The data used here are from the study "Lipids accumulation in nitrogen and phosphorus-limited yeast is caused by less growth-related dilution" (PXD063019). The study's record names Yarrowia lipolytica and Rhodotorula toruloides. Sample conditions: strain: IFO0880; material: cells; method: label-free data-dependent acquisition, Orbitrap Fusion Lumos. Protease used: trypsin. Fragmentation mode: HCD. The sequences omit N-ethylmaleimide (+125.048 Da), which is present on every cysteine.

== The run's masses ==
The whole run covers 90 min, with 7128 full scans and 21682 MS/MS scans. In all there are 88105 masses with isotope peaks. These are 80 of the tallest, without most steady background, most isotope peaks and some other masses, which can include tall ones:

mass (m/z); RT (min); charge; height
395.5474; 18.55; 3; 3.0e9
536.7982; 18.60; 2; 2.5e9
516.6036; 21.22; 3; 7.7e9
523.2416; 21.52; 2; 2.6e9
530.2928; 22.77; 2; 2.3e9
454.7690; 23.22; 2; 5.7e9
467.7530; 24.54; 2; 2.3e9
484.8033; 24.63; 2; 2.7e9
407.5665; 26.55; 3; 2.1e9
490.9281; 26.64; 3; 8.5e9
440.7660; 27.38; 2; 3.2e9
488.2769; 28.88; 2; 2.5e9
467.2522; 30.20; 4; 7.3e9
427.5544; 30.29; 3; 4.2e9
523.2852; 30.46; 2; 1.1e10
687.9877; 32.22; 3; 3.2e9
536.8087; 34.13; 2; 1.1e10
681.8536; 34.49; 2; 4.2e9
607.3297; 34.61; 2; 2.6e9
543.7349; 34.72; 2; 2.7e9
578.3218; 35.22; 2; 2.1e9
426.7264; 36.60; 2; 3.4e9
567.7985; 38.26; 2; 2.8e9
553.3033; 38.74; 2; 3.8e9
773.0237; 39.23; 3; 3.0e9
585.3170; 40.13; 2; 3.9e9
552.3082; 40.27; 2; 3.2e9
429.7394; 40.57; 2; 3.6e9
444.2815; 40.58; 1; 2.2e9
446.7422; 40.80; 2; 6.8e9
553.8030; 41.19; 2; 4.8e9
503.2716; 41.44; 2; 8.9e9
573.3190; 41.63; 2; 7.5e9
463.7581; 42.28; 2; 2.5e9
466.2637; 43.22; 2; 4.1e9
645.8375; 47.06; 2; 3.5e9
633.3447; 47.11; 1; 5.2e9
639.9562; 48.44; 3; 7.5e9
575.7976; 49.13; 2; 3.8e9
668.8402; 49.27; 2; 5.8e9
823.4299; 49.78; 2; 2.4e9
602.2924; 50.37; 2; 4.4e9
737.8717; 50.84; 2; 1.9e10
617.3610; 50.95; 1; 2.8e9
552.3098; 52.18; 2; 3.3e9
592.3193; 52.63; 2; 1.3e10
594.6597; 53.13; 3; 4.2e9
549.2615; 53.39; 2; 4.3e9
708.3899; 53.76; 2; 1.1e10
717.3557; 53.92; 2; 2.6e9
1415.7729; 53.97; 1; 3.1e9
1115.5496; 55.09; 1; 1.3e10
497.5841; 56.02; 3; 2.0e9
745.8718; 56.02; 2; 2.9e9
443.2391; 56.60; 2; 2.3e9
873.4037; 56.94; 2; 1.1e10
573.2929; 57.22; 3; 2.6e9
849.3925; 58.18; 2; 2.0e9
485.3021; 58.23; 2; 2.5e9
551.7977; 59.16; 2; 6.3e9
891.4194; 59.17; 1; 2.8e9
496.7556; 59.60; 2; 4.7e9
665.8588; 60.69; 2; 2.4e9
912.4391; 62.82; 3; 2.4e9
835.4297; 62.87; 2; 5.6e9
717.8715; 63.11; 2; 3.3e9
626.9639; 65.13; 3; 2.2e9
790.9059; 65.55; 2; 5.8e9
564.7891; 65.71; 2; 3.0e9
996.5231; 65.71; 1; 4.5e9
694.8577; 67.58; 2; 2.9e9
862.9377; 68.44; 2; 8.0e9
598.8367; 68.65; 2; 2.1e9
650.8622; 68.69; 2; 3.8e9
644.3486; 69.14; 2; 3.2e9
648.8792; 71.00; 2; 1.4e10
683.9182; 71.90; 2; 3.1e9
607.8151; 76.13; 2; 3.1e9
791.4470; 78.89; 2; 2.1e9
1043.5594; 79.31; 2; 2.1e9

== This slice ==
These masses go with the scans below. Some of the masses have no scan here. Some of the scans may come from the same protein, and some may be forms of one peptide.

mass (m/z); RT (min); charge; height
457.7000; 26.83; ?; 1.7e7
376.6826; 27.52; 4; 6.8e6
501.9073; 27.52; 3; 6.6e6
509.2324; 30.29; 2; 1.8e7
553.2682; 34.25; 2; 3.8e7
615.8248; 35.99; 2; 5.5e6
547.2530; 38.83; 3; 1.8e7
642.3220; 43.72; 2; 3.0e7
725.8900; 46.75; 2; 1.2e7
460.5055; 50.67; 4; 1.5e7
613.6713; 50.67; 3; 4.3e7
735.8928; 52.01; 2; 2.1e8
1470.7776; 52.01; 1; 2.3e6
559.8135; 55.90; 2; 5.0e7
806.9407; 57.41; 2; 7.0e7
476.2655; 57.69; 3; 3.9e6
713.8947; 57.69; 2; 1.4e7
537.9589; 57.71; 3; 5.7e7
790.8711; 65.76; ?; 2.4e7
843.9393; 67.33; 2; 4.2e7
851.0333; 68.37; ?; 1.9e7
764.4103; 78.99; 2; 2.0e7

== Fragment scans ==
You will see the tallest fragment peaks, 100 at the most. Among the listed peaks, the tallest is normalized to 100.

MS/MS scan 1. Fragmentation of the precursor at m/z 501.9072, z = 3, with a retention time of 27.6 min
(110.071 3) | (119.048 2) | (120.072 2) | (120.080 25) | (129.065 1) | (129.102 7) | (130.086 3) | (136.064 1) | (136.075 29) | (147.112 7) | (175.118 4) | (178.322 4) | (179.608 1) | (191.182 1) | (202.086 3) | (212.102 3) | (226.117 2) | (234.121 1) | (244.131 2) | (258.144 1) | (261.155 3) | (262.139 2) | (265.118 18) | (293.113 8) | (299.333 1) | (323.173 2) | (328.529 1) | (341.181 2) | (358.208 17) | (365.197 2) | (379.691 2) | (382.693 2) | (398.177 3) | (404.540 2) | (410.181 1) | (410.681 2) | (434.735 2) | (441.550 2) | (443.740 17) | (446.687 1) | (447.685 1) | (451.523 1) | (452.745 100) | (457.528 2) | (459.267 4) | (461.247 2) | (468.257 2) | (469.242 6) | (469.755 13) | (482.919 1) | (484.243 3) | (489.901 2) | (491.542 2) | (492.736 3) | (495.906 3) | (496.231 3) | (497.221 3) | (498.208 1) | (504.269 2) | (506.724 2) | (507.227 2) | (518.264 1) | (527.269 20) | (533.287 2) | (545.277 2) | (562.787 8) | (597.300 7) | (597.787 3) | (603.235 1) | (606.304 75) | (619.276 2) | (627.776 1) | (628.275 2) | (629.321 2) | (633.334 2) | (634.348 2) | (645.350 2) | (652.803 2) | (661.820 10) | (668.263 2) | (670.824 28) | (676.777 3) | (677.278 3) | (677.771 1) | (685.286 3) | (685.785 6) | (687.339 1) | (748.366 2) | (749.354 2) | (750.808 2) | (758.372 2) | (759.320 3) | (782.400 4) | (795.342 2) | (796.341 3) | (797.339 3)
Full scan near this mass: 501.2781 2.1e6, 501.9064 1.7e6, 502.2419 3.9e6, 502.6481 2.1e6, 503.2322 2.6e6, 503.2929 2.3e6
Proposed sequence: YESAN(+0.98)RHWGGGIR - confident, 99%
Protein: 60S ribosomal protein L8 (RHTO0S_09e06436g, A0A061B9L5)
Explained peaks:
m/z 606.304: y11(2+)
m/z 136.075: imm Y
m/z 670.824: y12(2+)
m/z 527.269: y9(2+)
m/z 265.118: a2
m/z 469.755: y8(2+)
m/z 661.820: y12-H2O(2+)
m/z 293.113: b2
m/z 562.787: y10(2+)
m/z 597.300: y11-H2O(2+)
m/z 175.118: y1
m/z 782.400: y7
m/z 459.267: y5
m/z 597.787: y11-NH3(2+)
m/z 495.906: prec-H2O(3+)
m/z 110.071: imm H
m/z 496.231: prec-NH3(3+)
m/z 404.540: y11(3+)
m/z 323.173: y6(2+)
m/z 645.350: y6
m/z 461.247: y8-NH3(2+)

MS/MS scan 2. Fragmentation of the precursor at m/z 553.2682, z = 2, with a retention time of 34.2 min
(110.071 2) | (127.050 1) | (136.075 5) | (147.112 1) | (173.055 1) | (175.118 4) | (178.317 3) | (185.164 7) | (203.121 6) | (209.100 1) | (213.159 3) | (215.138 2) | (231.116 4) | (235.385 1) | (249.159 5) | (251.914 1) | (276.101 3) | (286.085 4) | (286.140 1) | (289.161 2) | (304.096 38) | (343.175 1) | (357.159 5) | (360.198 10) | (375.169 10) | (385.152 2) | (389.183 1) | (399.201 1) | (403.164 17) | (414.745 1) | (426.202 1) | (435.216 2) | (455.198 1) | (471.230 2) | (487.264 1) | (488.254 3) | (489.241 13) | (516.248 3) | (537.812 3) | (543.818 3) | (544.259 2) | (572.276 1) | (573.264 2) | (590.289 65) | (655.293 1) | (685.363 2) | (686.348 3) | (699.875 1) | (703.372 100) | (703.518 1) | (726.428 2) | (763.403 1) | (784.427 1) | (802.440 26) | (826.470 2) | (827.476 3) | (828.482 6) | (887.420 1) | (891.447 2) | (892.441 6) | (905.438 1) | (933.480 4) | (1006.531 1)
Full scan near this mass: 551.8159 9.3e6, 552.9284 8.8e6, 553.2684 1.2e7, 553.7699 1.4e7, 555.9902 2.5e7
Proposed sequence: GDMVITEANR - confident, 99%
Protein: Armadillo-type fold (FGENESH: predicted gene_17.100, A0A0K3CVP4)
Explained peaks:
m/z 703.372: y6
m/z 590.289: y5
m/z 304.096: b3
m/z 802.440: y7
m/z 403.164: b4
m/z 489.241: y4
m/z 375.169: a4
m/z 360.198: y3
m/z 185.164: int. VI-CO
m/z 203.121: int. MV-CO
m/z 933.480: y8
m/z 175.118: y1
m/z 231.116: int. MV
m/z 286.085: b3-H2O
m/z 488.254: a5
m/z 276.101: a3
m/z 213.159: int. VI
m/z 516.248: b5
m/z 686.348: y6-NH3
m/z 573.264: y5-NH3
m/z 685.363: y6-H2O
m/z 385.152: b4-H2O
m/z 289.161: y2
m/z 471.230: y4-H2O
m/z 544.259: prec-H2O(2+)
m/z 215.138: int. IT
m/z 784.427: y7-H2O
m/z 572.276: y5-H2O
m/z 173.055: b2
m/z 343.175: y3-NH3

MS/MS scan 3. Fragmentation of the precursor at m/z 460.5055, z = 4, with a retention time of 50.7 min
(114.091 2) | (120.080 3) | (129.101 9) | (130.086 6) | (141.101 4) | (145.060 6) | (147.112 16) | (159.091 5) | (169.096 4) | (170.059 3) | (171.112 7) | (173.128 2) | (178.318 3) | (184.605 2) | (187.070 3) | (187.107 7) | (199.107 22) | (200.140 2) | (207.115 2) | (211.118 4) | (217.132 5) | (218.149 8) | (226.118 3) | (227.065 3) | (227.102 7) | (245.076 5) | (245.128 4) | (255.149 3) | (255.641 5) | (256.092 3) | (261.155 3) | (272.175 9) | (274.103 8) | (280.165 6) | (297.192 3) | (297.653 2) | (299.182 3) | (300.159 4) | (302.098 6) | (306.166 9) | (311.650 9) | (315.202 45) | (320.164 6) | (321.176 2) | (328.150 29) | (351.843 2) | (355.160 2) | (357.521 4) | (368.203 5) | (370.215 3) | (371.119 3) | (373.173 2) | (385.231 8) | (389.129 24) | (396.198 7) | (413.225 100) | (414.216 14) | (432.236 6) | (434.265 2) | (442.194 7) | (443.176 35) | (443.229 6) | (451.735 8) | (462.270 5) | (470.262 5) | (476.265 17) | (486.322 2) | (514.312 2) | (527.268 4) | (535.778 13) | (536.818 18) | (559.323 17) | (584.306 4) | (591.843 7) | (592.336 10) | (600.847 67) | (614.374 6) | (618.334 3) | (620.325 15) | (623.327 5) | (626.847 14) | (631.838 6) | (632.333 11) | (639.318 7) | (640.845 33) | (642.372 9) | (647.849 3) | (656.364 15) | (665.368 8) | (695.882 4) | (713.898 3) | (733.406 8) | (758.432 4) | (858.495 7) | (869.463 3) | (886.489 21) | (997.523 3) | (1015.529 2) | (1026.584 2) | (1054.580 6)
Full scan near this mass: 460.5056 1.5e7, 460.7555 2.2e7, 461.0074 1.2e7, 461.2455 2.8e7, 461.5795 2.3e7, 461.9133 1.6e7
Proposed sequence: ARANPEQFRPIPFPAK - confident, 99%
Protein: Armadillo-type fold (FGENESH: predicted gene_17.100, A0A0K3CVP4)
Explained peaks:
m/z 413.225: b4
m/z 600.847: y10(2+)
m/z 315.202: y3
m/z 640.845: b11(2+)
m/z 199.107: int. PE-CO
m/z 536.818: y9(2+)
m/z 559.323: y5
m/z 476.265: y12(3+)
m/z 147.112: y1
m/z 656.364: y11-H2O(2+)
m/z 535.778: b9(2+)
m/z 632.333: b11-NH3(2+)
m/z 592.336: y10-NH3(2+)
m/z 129.101: y1-H2O
m/z 311.650: b6-NH3(2+)
m/z 665.368: y11(2+)
m/z 385.231: y7(2+)
m/z 218.149: y2
m/z 396.198: b4-NH3
m/z 639.318: b6
m/z 227.102: int. PE
m/z 631.838: b11-H2O(2+)
m/z 130.086: y1-NH3
m/z 280.165: y5(2+)
m/z 320.164: b6(2+)
m/z 432.236: int. QFR
m/z 462.270: y4
m/z 255.641: b5(2+)
m/z 217.132: int. PF-CO
m/z 527.268: b9-NH3(2+)
m/z 169.096: int. PA
m/z 211.118: b2-NH3
m/z 245.128: int. PF
m/z 584.306: b10(2+)
m/z 357.521: b9(3+)
m/z 141.101: int. PA-CO
m/z 297.192: y3-H2O
m/z 120.080: imm F
m/z 713.898: y12(2+)
m/z 299.182: b3
m/z 207.115: b4(2+)
m/z 514.312: int. FRPI
m/z 200.140: y2-H2O
m/z 355.160: int. PEQ

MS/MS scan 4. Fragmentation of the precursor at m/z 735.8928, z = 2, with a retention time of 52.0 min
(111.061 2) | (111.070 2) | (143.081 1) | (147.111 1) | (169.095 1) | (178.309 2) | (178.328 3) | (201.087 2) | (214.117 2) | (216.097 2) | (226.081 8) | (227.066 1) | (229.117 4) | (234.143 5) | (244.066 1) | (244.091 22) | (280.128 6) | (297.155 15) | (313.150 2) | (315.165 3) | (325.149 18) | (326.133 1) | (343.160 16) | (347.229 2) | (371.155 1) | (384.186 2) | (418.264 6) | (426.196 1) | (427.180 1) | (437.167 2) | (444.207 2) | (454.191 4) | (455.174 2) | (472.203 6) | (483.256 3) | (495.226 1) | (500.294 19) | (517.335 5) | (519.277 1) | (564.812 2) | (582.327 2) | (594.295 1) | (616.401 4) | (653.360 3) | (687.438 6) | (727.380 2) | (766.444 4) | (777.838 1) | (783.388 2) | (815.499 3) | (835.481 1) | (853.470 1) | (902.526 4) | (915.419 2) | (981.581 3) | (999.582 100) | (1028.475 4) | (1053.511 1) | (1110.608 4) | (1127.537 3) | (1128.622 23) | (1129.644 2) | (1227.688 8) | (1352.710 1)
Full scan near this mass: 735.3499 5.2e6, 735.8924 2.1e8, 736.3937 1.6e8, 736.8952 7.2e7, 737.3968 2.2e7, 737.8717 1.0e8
Proposed sequence: ENVEPSQAVVALSK - confident, 99%
Protein: Armadillo-type fold (FGENESH: predicted gene_17.100, A0A0K3CVP4)
Explained peaks:
m/z 999.582: y10
m/z 1128.622: y11
m/z 244.091: b2
m/z 500.294: y10(2+)
m/z 325.149: b3-H2O
m/z 343.160: b3
m/z 226.081: b2-H2O
m/z 1227.688: y12
m/z 418.264: y4
m/z 687.438: y7
m/z 472.203: b4
m/z 517.335: y5
m/z 234.143: y2
m/z 1110.608: y11-H2O
m/z 229.117: int. VE
m/z 902.526: y9
m/z 454.191: b4-H2O
m/z 616.401: y6
m/z 483.256: int. PSQAV
m/z 981.581: y10-H2O
m/z 815.499: y8
m/z 315.165: a3
m/z 582.327: int. PSQAVV
m/z 216.097: a2
m/z 444.207: a4
m/z 313.150: int. PSQ
m/z 347.229: y3
m/z 455.174: b4-NH3
m/z 727.380: prec-NH3(2+)
m/z 564.812: y11(2+)
m/z 384.186: int. PSQA
m/z 326.133: b3-NH3
m/z 227.066: b2-NH3
m/z 1053.511: b10
m/z 147.111: y1
Probable co-eluting peptide: AAAEVNMTYGLDSK/2 at m/z 735.35, with b2 143.081, b3 214.117, y5 519.277, y7 783.388, y9 1028.475, y10 1127.537

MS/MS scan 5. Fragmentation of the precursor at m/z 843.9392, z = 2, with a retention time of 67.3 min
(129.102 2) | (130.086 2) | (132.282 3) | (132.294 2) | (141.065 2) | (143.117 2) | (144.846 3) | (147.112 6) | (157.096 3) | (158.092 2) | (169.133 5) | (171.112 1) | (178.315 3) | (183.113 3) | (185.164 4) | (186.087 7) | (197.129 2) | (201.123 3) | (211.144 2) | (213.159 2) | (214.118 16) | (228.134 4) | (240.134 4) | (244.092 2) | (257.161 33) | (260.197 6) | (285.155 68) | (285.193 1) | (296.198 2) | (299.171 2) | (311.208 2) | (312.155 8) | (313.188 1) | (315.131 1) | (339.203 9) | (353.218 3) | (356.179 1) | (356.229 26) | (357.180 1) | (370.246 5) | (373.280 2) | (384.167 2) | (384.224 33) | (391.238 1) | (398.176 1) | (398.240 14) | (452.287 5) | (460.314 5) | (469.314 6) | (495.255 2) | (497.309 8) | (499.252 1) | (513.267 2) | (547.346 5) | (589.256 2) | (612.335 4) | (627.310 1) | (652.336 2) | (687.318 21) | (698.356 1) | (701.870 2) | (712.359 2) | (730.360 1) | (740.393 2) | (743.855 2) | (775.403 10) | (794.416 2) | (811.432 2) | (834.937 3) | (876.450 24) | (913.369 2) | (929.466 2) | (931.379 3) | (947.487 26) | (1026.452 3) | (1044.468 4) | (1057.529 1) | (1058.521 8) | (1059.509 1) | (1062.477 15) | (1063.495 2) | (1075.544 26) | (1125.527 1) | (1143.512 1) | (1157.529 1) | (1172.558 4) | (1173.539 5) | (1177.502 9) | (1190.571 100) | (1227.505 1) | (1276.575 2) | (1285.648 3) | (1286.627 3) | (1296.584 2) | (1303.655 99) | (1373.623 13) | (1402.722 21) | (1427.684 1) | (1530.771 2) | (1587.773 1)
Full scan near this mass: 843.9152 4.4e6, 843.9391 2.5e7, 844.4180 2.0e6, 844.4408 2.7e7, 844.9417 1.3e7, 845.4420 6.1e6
Proposed sequence: VGGAVIDQATCSSLIK - confident, 99%
Protein: Armadillo-type fold (FGENESH: predicted gene_17.100, A0A0K3CVP4)
Explained peaks:
m/z 1190.571: y10
m/z 1303.655: y11
m/z 285.155: b4
m/z 257.161: a4
m/z 384.224: b5
m/z 947.487: y8
m/z 356.229: a5
m/z 1075.544: y9
m/z 876.450: y7
m/z 1402.722: y12
m/z 214.118: b3
m/z 775.403: y6
m/z 1058.521: y9-NH3
m/z 497.309: b6
m/z 186.087: int. GGA
m/z 469.314: a6
m/z 147.112: y1
m/z 260.197: y2
m/z 547.346: y5
m/z 460.314: y4
m/z 1173.539: y10-NH3
m/z 612.335: b7
m/z 228.134: int. GAV
m/z 1172.558: y10-H2O
m/z 185.164: int. VI-CO
m/z 1285.648: y11-H2O
m/z 1286.627: y11-NH3
m/z 157.096: b2
m/z 183.113: int. SL-H2O
m/z 201.123: int. SL
m/z 834.937: prec-H2O(2+)
m/z 373.280: y3
m/z 1530.771: y14
m/z 213.159: int. VI
m/z 129.102: a2
m/z 701.870: y12(2+)
m/z 740.393: b8
m/z 130.086: y1-NH3
m/z 143.117: int. AV-CO
m/z 811.432: b9
m/z 652.336: y11(2+)
m/z 244.092: int. DQ
m/z 1296.584: b13-H2O
m/z 357.180: int. IDQ
m/z 315.131: int. DQA
m/z 1057.529: y9-H2O
m/z 1427.684: b14
m/z 171.112: int. AV

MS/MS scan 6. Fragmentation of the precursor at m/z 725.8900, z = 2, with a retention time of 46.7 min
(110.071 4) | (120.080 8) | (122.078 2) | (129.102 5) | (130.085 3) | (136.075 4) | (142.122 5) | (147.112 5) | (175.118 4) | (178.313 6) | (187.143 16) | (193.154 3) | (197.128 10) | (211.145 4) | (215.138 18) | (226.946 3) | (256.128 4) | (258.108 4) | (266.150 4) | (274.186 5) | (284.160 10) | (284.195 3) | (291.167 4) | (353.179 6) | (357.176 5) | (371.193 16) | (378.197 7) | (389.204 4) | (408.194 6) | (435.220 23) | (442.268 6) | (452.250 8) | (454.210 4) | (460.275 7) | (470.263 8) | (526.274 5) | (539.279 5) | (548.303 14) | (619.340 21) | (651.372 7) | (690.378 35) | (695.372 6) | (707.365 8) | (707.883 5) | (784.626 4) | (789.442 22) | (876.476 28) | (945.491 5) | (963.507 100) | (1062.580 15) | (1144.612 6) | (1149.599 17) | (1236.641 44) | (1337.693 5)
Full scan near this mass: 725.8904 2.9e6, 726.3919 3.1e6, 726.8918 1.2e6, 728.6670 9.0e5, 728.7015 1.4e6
Proposed sequence: LTSSVSSVAALGSGSK - confident, 99%
Protein: FGENESH: predicted gene_10.68 protein (FGENESH: predicted gene_10.68, A0A0K3CLR0)
Explained peaks:
m/z 963.507: y11
m/z 1236.641: y14
m/z 690.378: y8
m/z 876.476: y10
m/z 435.220: y5
m/z 789.442: y9
m/z 619.340: y7
m/z 215.138: b2
m/z 1149.599: y13
m/z 371.193: b4-H2O
m/z 187.143: a2
m/z 1062.580: y12
m/z 548.303: y6
m/z 197.128: b2-H2O
m/z 284.160: b3-H2O
m/z 470.263: b5-H2O
m/z 378.197: y4
m/z 945.491: y11-H2O
m/z 129.102: y1-H2O
m/z 1337.693: y15
m/z 147.112: y1
m/z 389.204: b4
m/z 291.167: y3
m/z 130.085: y1-NH3

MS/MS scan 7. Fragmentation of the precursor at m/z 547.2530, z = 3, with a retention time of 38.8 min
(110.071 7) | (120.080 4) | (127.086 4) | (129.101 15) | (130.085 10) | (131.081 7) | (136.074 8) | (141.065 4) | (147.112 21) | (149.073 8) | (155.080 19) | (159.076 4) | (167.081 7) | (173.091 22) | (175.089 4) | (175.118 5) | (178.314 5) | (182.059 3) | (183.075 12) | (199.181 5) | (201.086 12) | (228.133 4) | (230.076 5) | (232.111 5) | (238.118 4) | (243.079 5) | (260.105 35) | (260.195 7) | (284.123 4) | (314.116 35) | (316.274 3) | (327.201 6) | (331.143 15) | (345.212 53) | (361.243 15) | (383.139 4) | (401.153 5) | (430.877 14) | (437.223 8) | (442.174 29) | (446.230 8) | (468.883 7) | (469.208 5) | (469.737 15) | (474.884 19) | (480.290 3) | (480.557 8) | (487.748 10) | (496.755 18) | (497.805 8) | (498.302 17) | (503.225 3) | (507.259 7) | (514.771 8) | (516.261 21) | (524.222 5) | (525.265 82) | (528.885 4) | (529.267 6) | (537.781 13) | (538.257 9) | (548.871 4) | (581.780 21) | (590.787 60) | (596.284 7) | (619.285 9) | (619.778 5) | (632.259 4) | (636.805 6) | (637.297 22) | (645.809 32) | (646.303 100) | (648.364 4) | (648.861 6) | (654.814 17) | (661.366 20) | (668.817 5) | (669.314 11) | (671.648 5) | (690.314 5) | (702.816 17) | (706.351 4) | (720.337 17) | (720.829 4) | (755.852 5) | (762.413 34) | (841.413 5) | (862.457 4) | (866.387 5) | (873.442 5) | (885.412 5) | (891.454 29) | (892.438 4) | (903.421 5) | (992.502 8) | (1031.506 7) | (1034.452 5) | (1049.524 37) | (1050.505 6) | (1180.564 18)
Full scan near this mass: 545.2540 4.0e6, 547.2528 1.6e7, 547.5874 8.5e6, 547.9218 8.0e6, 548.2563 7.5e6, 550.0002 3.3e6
Proposed sequence: unknown

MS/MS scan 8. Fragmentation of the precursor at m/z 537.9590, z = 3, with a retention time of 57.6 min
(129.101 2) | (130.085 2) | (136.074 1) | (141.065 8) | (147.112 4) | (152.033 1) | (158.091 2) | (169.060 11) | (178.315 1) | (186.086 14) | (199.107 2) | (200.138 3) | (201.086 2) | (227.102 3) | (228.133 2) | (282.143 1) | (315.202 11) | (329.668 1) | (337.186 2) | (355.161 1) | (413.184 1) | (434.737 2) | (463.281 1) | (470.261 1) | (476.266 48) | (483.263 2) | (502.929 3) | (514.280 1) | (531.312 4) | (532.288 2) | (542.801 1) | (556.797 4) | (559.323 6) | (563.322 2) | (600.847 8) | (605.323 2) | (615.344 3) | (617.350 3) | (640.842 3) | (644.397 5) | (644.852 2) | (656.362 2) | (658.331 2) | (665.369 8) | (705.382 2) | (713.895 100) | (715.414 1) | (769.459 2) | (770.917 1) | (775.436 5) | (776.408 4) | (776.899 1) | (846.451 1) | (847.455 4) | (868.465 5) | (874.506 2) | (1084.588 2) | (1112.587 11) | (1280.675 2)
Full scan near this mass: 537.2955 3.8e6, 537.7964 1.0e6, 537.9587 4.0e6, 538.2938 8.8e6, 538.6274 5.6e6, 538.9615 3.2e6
Compared with scan 3, the neutral mass is about 227.14 Da lighter. The peaks in common include scan 3's y1, y3, y5, y10(2+), y11(2+), y12(2+) and y12(3+). Shifted by that mass: that scan's b4 to 186.086 (b2 here).
Proposed sequence: ANPEQFRPIPFPAK - confident, 99%
Protein: Armadillo-type fold (FGENESH: predicted gene_17.100, A0A0K3CVP4)
Explained peaks:
m/z 713.895: y12(2+)
m/z 476.266: y12(3+)
m/z 186.086: b2
m/z 315.202: y3
m/z 169.060: b2-NH3
m/z 665.369: y11(2+)
m/z 600.847: y10(2+)
m/z 559.323: y5
m/z 147.112: y1
m/z 200.138: y2-H2O
m/z 227.102: int. PE
m/z 769.459: y7
m/z 158.091: a2
m/z 129.101: y1-H2O
m/z 199.107: int. PE-CO
m/z 130.085: y1-NH3
m/z 705.382: y12-NH3(2+)
m/z 656.362: y11-H2O(2+)
m/z 532.288: prec-NH3(3+)
m/z 658.331: int. PEQFR
m/z 514.280: y13(3+)
m/z 770.917: y13(2+)
m/z 355.161: int. PEQ
m/z 463.281: y8(2+)
Probable co-eluting peptide: EAVMLAAELK/2 at m/z 537.80, with b2 201.086, y5 531.312, y6 644.397, y7 775.436, y8 874.506

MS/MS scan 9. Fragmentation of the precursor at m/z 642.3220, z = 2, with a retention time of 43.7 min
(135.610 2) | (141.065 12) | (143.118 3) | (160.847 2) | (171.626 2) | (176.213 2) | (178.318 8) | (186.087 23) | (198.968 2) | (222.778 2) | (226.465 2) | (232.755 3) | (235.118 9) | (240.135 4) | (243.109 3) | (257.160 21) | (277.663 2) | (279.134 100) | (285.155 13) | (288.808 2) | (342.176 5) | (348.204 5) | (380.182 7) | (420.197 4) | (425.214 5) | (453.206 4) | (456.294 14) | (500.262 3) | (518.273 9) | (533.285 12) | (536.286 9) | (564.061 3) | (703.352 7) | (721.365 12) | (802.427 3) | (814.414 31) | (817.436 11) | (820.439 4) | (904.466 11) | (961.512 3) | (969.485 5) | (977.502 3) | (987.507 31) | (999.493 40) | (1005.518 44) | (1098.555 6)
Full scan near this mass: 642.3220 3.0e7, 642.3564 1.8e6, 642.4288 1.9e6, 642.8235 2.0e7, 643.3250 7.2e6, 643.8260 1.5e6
Proposed sequence: GGAVGQPHISTPY - confident, 99%
Protein: Very-long-chain 3-oxoacyl-CoA reductase (AAT19DRAFT_16695, A0A2T0A433)
Explained peaks:
m/z 279.134: y2
m/z 1005.518: b11
m/z 999.493: y9
m/z 987.507: b11-H2O
m/z 814.414: y7
m/z 186.087: b3
m/z 257.160: a4
m/z 285.155: b4
m/z 904.466: b10
m/z 817.436: b9
m/z 235.118: int. PH
m/z 536.286: int. PHIST
m/z 380.182: y3
m/z 1098.555: y10
m/z 348.204: int. PHI
m/z 342.176: b5
m/z 420.197: int. GQPH
m/z 453.206: b6-NH3

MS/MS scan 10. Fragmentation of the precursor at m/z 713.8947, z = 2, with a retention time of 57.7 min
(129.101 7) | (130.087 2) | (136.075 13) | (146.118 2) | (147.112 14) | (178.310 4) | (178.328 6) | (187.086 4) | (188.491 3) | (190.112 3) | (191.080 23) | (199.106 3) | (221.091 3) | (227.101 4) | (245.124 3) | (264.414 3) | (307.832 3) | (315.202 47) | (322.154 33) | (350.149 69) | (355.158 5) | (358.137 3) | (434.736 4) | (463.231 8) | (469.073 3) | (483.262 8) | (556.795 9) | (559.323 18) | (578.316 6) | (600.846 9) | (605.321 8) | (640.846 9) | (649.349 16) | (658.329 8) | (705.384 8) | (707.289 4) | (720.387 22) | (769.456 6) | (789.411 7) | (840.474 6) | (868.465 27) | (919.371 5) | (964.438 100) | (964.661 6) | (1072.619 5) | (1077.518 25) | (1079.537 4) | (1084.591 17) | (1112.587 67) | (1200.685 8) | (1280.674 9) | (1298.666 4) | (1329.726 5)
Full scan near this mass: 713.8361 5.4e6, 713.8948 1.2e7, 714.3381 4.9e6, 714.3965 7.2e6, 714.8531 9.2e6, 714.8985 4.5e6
Against scan 8, this peptide measures about 185.08 Da lighter. The two peak together, so the shorter may have broken off the longer in the ion source. Shared peaks include that scan's y1, y3, y5, y7 and y10(2+).
Proposed sequence: PEQFRPIPFPAK - confident, 99%
Protein: Armadillo-type fold (FGENESH: predicted gene_17.100, A0A0K3CVP4)
Explained peaks:
m/z 1112.587: b9
m/z 315.202: y3
m/z 868.465: b7
m/z 559.323: y5
m/z 1084.591: a9
m/z 147.112: y1
m/z 1280.674: b11
m/z 556.795: b9(2+)
m/z 600.846: y10(2+)
m/z 640.846: b11(2+)
m/z 1200.685: y10
m/z 658.329: b5
m/z 605.321: b10(2+)
m/z 705.384: prec-NH3(2+)
m/z 483.262: b8(2+)
m/z 129.101: y1-H2O
m/z 840.474: a7
m/z 769.456: y7
m/z 1329.726: y11
m/z 1072.619: y9
m/z 355.158: b3
m/z 227.101: b2
m/z 434.736: b7(2+)
m/z 199.106: a2
m/z 130.087: y1-NH3

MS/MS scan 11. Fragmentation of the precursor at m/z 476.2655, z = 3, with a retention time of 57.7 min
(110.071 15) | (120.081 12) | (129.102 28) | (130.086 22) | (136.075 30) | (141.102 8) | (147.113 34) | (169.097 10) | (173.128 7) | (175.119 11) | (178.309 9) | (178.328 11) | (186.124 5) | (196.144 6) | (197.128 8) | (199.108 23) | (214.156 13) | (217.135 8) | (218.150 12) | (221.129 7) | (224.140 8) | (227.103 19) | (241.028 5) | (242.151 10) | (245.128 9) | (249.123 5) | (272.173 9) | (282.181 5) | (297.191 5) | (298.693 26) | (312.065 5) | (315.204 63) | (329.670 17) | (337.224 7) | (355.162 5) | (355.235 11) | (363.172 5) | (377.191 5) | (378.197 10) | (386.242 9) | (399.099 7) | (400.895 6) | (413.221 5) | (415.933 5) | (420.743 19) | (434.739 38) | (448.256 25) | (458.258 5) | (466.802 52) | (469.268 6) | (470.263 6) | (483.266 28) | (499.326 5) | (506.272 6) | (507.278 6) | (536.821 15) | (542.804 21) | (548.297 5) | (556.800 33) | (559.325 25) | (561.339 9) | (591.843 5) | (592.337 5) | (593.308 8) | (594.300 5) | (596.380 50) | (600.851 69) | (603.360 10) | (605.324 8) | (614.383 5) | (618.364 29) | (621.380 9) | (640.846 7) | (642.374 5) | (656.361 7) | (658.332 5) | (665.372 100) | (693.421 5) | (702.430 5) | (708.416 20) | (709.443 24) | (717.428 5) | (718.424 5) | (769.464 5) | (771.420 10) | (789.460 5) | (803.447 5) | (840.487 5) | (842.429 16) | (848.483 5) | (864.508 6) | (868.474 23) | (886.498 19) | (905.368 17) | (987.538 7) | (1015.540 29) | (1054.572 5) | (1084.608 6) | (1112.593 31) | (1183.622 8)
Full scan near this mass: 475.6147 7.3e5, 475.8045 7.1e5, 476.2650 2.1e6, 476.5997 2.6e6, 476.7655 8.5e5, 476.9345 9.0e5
The same neutral mass as scan 10, in a different charge state and at about the same time. Shared peaks include scan 10's b9(2+), b10(2+), b11(2+), y1, y3, y5, y7 and y10(2+).
Proposed sequence: PEQFRPIPFPAK - confident, 99%
Protein: Armadillo-type fold (FGENESH: predicted gene_17.100, A0A0K3CVP4)
Explained peaks:
m/z 665.372: y11(2+)
m/z 600.851: y10(2+)
m/z 315.204: y3
m/z 434.739: b7(2+)
m/z 147.113: y1
m/z 556.800: b9(2+)
m/z 1112.593: b9
m/z 483.266: b8(2+)
m/z 129.102: y1-H2O
m/z 559.325: y5
m/z 199.108: a2
m/z 868.474: b7
m/z 130.086: y1-NH3
m/z 227.103: b2
m/z 329.670: b5(2+)
m/z 536.821: y9(2+)
m/z 218.150: y2
m/z 120.081: imm F
m/z 169.097: int. PA
m/z 378.197: b6(2+)
m/z 245.128: int. PF
m/z 605.324: b10(2+)
m/z 141.102: int. PA-CO
m/z 217.135: int. PF-CO
m/z 640.846: b11(2+)
m/z 656.361: y11-H2O(2+)
m/z 470.263: prec-H2O(3+)
m/z 297.191: y3-H2O
m/z 769.464: y7
m/z 355.162: b3
m/z 658.332: b5
m/z 592.337: y10-NH3(2+)
m/z 413.221: int. PFPA

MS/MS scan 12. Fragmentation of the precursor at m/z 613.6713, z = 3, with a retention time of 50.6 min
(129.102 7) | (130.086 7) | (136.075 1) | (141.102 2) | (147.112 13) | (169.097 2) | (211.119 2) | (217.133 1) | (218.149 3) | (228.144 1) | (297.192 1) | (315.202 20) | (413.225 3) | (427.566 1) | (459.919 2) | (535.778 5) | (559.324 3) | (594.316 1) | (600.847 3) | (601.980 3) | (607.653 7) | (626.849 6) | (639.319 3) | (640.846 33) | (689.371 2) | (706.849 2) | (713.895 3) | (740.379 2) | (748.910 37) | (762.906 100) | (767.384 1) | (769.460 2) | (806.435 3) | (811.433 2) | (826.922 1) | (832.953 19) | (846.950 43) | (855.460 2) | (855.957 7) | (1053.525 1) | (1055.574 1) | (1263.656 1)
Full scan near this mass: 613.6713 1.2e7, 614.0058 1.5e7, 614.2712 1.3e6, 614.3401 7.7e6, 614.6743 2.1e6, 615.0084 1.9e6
The same neutral mass as scan 3, at another charge and at about the same time. Recurring here: scan 3's b9(2+), b11(2+), y1, y2, y3, y5, y10(2+) and y12(2+).
Proposed sequence: ARANPEQFRPIPFPAK - confident, 99%
Protein: Armadillo-type fold (FGENESH: predicted gene_17.100, A0A0K3CVP4)
Explained peaks:
m/z 762.906: b13(2+)
m/z 846.950: b15(2+)
m/z 640.846: b11(2+)
m/z 315.202: y3
m/z 147.112: y1
m/z 129.102: y1-H2O
m/z 130.086: y1-NH3
m/z 535.778: b9(2+)
m/z 559.324: y5
m/z 639.319: b6
m/z 600.847: y10(2+)
m/z 413.225: b4
m/z 806.435: y14(2+)
m/z 218.149: y2
m/z 713.895: y12(2+)
m/z 769.460: y7
m/z 169.097: int. PA
m/z 141.102: int. PA-CO
m/z 211.119: b2-NH3
m/z 689.371: b12(2+)
m/z 811.433: b14(2+)
m/z 1053.525: b9-NH3
m/z 1263.656: b11-NH3
m/z 767.384: b7
m/z 297.192: y3-H2O
m/z 228.144: b2

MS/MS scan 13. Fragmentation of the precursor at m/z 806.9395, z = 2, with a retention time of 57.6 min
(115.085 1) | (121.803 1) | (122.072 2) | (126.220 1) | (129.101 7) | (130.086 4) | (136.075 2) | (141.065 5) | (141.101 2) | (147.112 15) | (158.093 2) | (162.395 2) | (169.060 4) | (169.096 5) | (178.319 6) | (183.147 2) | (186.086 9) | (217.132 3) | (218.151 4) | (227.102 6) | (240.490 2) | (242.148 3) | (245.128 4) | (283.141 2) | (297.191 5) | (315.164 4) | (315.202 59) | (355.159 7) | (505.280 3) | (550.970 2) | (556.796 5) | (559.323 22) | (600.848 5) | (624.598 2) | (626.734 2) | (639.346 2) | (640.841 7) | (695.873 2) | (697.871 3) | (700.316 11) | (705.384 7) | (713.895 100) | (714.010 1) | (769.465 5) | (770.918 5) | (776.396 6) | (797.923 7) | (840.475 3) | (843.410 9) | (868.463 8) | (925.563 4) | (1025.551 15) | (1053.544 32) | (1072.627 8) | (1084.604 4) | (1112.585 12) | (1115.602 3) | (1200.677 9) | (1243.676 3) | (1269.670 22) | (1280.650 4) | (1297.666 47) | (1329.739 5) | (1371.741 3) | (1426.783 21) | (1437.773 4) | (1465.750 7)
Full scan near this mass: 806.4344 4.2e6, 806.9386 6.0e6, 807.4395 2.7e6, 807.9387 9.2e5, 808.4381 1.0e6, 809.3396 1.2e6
Proposed sequence: ANPEQFRPIPFPAK at M+1 - confident, 99%
Protein: Armadillo-type fold (FGENESH: predicted gene_17.100, A0A0K3CVP4)
Explained peaks:
m/z 713.895: y12(2+)
m/z 315.202: y3
m/z 1297.666: b11
m/z 1053.544: b9
m/z 559.323: y5
m/z 1269.670: a11
m/z 1426.783: y12
m/z 1025.551: a9
m/z 147.112: y1
m/z 1200.677: y10
m/z 186.086: b2
m/z 843.410: b7
m/z 1072.627: y9
m/z 797.923: prec-NH3(2+)
m/z 129.101: y1-H2O
m/z 355.159: int. PEQ
m/z 1465.750: b13
m/z 705.384: y12-NH3(2+)
m/z 227.102: int. PE
m/z 297.191: y3-H2O
m/z 769.465: y7
m/z 1329.739: y11
m/z 770.918: y13(2+)
m/z 169.096: int. PA
m/z 600.848: y10(2+)
m/z 169.060: b2-NH3
m/z 1280.650: b11-NH3
m/z 245.128: int. PF
m/z 925.563: y8
m/z 218.151: y2
m/z 130.086: y1-NH3
m/z 217.132: int. PF-CO
m/z 697.871: b12(2+)
m/z 158.093: a2
m/z 283.141: b3
m/z 141.101: int. PA-CO

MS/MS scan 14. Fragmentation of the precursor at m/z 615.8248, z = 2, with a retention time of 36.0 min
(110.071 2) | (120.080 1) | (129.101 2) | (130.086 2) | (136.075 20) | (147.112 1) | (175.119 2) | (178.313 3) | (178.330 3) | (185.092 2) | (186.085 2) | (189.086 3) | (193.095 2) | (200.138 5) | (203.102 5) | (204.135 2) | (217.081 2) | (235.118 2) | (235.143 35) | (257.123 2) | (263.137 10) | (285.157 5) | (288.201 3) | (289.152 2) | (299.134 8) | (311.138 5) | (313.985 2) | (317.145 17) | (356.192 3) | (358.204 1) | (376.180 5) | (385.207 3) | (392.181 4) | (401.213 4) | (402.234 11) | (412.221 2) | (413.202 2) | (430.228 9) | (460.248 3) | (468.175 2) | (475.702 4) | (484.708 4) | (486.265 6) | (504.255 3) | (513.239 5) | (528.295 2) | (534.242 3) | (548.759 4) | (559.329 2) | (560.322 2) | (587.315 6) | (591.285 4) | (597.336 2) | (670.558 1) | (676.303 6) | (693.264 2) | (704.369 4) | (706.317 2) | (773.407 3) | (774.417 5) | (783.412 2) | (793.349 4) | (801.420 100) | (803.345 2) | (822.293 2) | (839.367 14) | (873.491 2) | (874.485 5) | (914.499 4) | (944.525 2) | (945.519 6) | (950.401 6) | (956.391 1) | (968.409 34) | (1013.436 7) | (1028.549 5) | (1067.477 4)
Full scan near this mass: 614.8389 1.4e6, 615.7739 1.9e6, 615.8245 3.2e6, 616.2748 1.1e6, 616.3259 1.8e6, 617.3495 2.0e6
Proposed sequence: TTNIPLSGTGGGR - confident, 99%
Protein: FGENESH: predicted gene_10.68 protein (FGENESH: predicted gene_10.68, A0A0K3CLR0)
Explained peaks:
m/z 801.420: y9
m/z 317.145: b3
m/z 402.234: a4
m/z 430.228: b4
m/z 299.134: b3-H2O
m/z 203.102: b2
m/z 1028.549: y11
m/z 591.285: y7
m/z 704.369: y8
m/z 914.499: y10
m/z 401.213: y9(2+)
m/z 504.255: y6
m/z 175.119: y1
m/z 412.221: b4-H2O
m/z 289.152: a3
m/z 783.412: y9-H2O
m/z 185.092: b2-H2O
m/z 413.202: b4-NH3

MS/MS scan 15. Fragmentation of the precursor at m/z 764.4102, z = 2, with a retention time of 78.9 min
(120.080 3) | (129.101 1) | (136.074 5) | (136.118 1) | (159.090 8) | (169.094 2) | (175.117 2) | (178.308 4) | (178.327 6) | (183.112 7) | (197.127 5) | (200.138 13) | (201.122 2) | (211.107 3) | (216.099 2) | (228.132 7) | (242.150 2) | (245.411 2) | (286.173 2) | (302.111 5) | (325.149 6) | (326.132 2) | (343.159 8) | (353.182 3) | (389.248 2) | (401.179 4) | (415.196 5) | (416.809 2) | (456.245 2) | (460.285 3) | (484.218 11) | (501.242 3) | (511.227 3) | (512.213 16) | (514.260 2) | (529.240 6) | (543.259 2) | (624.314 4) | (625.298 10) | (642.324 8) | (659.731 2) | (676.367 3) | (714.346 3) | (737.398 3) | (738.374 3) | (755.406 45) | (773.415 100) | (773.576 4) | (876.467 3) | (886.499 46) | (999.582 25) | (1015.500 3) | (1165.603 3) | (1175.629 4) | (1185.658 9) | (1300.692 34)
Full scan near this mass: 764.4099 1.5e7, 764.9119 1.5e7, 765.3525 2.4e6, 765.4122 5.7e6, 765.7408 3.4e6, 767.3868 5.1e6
Proposed sequence: QVDWLLPSEATLR - confident, 99%
Protein: Short-chain dehydrogenase/reductase SDR family protein (AAT19DRAFT_11231, A0A2S9ZXK6)
Explained peaks:
m/z 773.415: y7
m/z 886.499: y8
m/z 755.406: b6
m/z 1300.692: y11
m/z 999.582: y9
m/z 512.213: b4-NH3
m/z 200.138: a2
m/z 625.298: b5-NH3
m/z 1185.658: y10
m/z 642.324: b5
m/z 343.159: b3
m/z 159.090: imm W
m/z 228.132: b2
m/z 529.240: b4
m/z 325.149: b3-H2O
m/z 302.111: int. DW
m/z 415.196: int. DWL
m/z 624.314: b5-H2O
m/z 401.179: int. VDW
m/z 737.398: b6-H2O
m/z 211.107: b2-NH3
m/z 501.242: a4
m/z 511.227: b4-H2O
m/z 738.374: b6-NH3
m/z 460.285: y4
m/z 676.367: y6
m/z 175.117: y1
m/z 326.132: b3-NH3
m/z 389.248: y3
m/z 286.173: int. ATL

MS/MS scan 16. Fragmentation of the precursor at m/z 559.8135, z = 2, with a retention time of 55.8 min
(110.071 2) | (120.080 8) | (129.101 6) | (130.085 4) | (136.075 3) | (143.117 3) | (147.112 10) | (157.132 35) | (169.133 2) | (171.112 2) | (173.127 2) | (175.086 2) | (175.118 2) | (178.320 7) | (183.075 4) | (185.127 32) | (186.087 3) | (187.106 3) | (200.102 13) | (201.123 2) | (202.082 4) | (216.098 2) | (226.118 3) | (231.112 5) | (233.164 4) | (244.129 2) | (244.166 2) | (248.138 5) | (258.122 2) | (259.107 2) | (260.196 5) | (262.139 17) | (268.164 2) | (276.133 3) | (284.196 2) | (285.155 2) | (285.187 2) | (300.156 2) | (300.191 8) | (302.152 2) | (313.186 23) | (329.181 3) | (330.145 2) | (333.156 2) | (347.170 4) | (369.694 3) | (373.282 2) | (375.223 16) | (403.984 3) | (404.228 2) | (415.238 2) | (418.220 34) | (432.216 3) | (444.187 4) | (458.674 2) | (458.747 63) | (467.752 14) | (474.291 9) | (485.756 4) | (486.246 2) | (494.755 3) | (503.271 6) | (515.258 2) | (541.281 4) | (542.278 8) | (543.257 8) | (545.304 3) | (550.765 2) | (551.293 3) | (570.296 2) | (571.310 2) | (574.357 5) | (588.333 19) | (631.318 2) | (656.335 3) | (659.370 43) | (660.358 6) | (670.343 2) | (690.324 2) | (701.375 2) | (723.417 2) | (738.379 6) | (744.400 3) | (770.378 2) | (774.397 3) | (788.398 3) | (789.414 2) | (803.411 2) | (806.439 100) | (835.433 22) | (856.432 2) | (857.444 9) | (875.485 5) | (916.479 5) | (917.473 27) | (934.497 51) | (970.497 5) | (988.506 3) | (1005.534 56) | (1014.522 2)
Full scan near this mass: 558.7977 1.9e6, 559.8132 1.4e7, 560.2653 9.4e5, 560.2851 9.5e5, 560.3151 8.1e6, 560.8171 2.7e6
Proposed sequence: IAQFANVLDK - confident, 99%
Protein: 60S ribosomal protein L8 (RHTO0S_09e06436g, A0A061B9L5)
Explained peaks:
m/z 806.439: y7
m/z 458.747: y8-H2O(2+)
m/z 1005.534: y9
m/z 934.497: y8
m/z 659.370: y6
m/z 157.132: a2
m/z 185.127: b2
m/z 917.473: y8-NH3
m/z 313.186: b3
m/z 588.333: y5
m/z 262.139: y2
m/z 375.223: y3
m/z 467.752: y8(2+)
m/z 200.102: int. AQ
m/z 147.112: y1
m/z 474.291: y4
m/z 120.080: imm F
m/z 129.101: y1-H2O
m/z 503.271: y9(2+)
m/z 916.479: y8-H2O
m/z 248.138: int. QF-CO
m/z 347.170: int. AQF
m/z 130.085: y1-NH3
m/z 276.133: int. QF
m/z 494.755: y9-NH3(2+)
m/z 988.506: y9-NH3
m/z 186.087: int. AN
m/z 744.400: b7
m/z 333.156: int. FAN
m/z 244.129: y2-H2O
m/z 571.310: y5-NH3
m/z 789.414: y7-NH3
m/z 285.155: int. ANV

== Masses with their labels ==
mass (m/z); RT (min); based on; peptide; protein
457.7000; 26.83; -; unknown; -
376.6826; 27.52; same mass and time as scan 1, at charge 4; YESAN(+0.98)RHWGGGIR; 60S ribosomal protein L8 (A0A061B9L5)
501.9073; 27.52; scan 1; YESAN(+0.98)RHWGGGIR; 60S ribosomal protein L8 (A0A061B9L5)
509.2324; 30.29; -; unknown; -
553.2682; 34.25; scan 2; GDMVITEANR; Armadillo-type fold (A0A0K3CVP4)
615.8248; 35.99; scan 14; TTNIPLSGTGGGR; FGENESH: predicted gene_10.68 protein (A0A0K3CLR0)
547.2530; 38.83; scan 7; unknown; -
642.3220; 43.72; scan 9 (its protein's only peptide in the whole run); GGAVGQPHISTPY; Very-long-chain 3-oxoacyl-CoA reductase (A0A2T0A433) (rests on one peptide)
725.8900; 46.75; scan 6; LTSSVSSVAALGSGSK; FGENESH: predicted gene_10.68 protein (A0A0K3CLR0)
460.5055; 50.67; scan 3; ARANPEQFRPIPFPAK; Armadillo-type fold (A0A0K3CVP4)
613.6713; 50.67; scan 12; ARANPEQFRPIPFPAK; Armadillo-type fold (A0A0K3CVP4)
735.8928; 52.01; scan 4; ENVEPSQAVVALSK; Armadillo-type fold (A0A0K3CVP4)
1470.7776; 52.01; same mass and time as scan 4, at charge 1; ENVEPSQAVVALSK; Armadillo-type fold (A0A0K3CVP4)
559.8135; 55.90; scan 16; IAQFANVLDK; 60S ribosomal protein L8 (A0A061B9L5)
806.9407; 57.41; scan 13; ANPEQFRPIPFPAK at M+1; Armadillo-type fold (A0A0K3CVP4)
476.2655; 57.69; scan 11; PEQFRPIPFPAK; Armadillo-type fold (A0A0K3CVP4)
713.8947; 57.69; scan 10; PEQFRPIPFPAK; Armadillo-type fold (A0A0K3CVP4)
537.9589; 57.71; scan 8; ANPEQFRPIPFPAK; Armadillo-type fold (A0A0K3CVP4)
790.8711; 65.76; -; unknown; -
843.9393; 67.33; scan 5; VGGAVIDQATCSSLIK; Armadillo-type fold (A0A0K3CVP4)
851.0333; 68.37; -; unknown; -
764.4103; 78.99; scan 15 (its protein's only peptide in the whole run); QVDWLLPSEATLR; Short-chain dehydrogenase/reductase SDR family protein (A0A2S9ZXK6) (rests on one peptide)

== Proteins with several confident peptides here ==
- Scans 1 and 16: 2 peptides of 60S ribosomal protein L8 (RHTO0S_09e06436g, A0A061B9L5). These scans cover residues 73-82 and 224-236 of its 262 residues.
- Scans 2, 3, 4, 5, 8, 10, 11, 12 and 13: 6 peptides of Armadillo-type fold (FGENESH: predicted gene_17.100, A0A0K3CVP4). These scans cover residues 557-570, 596-611, 891-900 and 909-924 of its 1058 residues.
- Scans 6 and 14: 2 peptides of FGENESH: predicted gene_10.68 protein (FGENESH: predicted gene_10.68, A0A0K3CLR0). These scans cover residues 1403-1415 and 1768-1783 of its 1880 residues.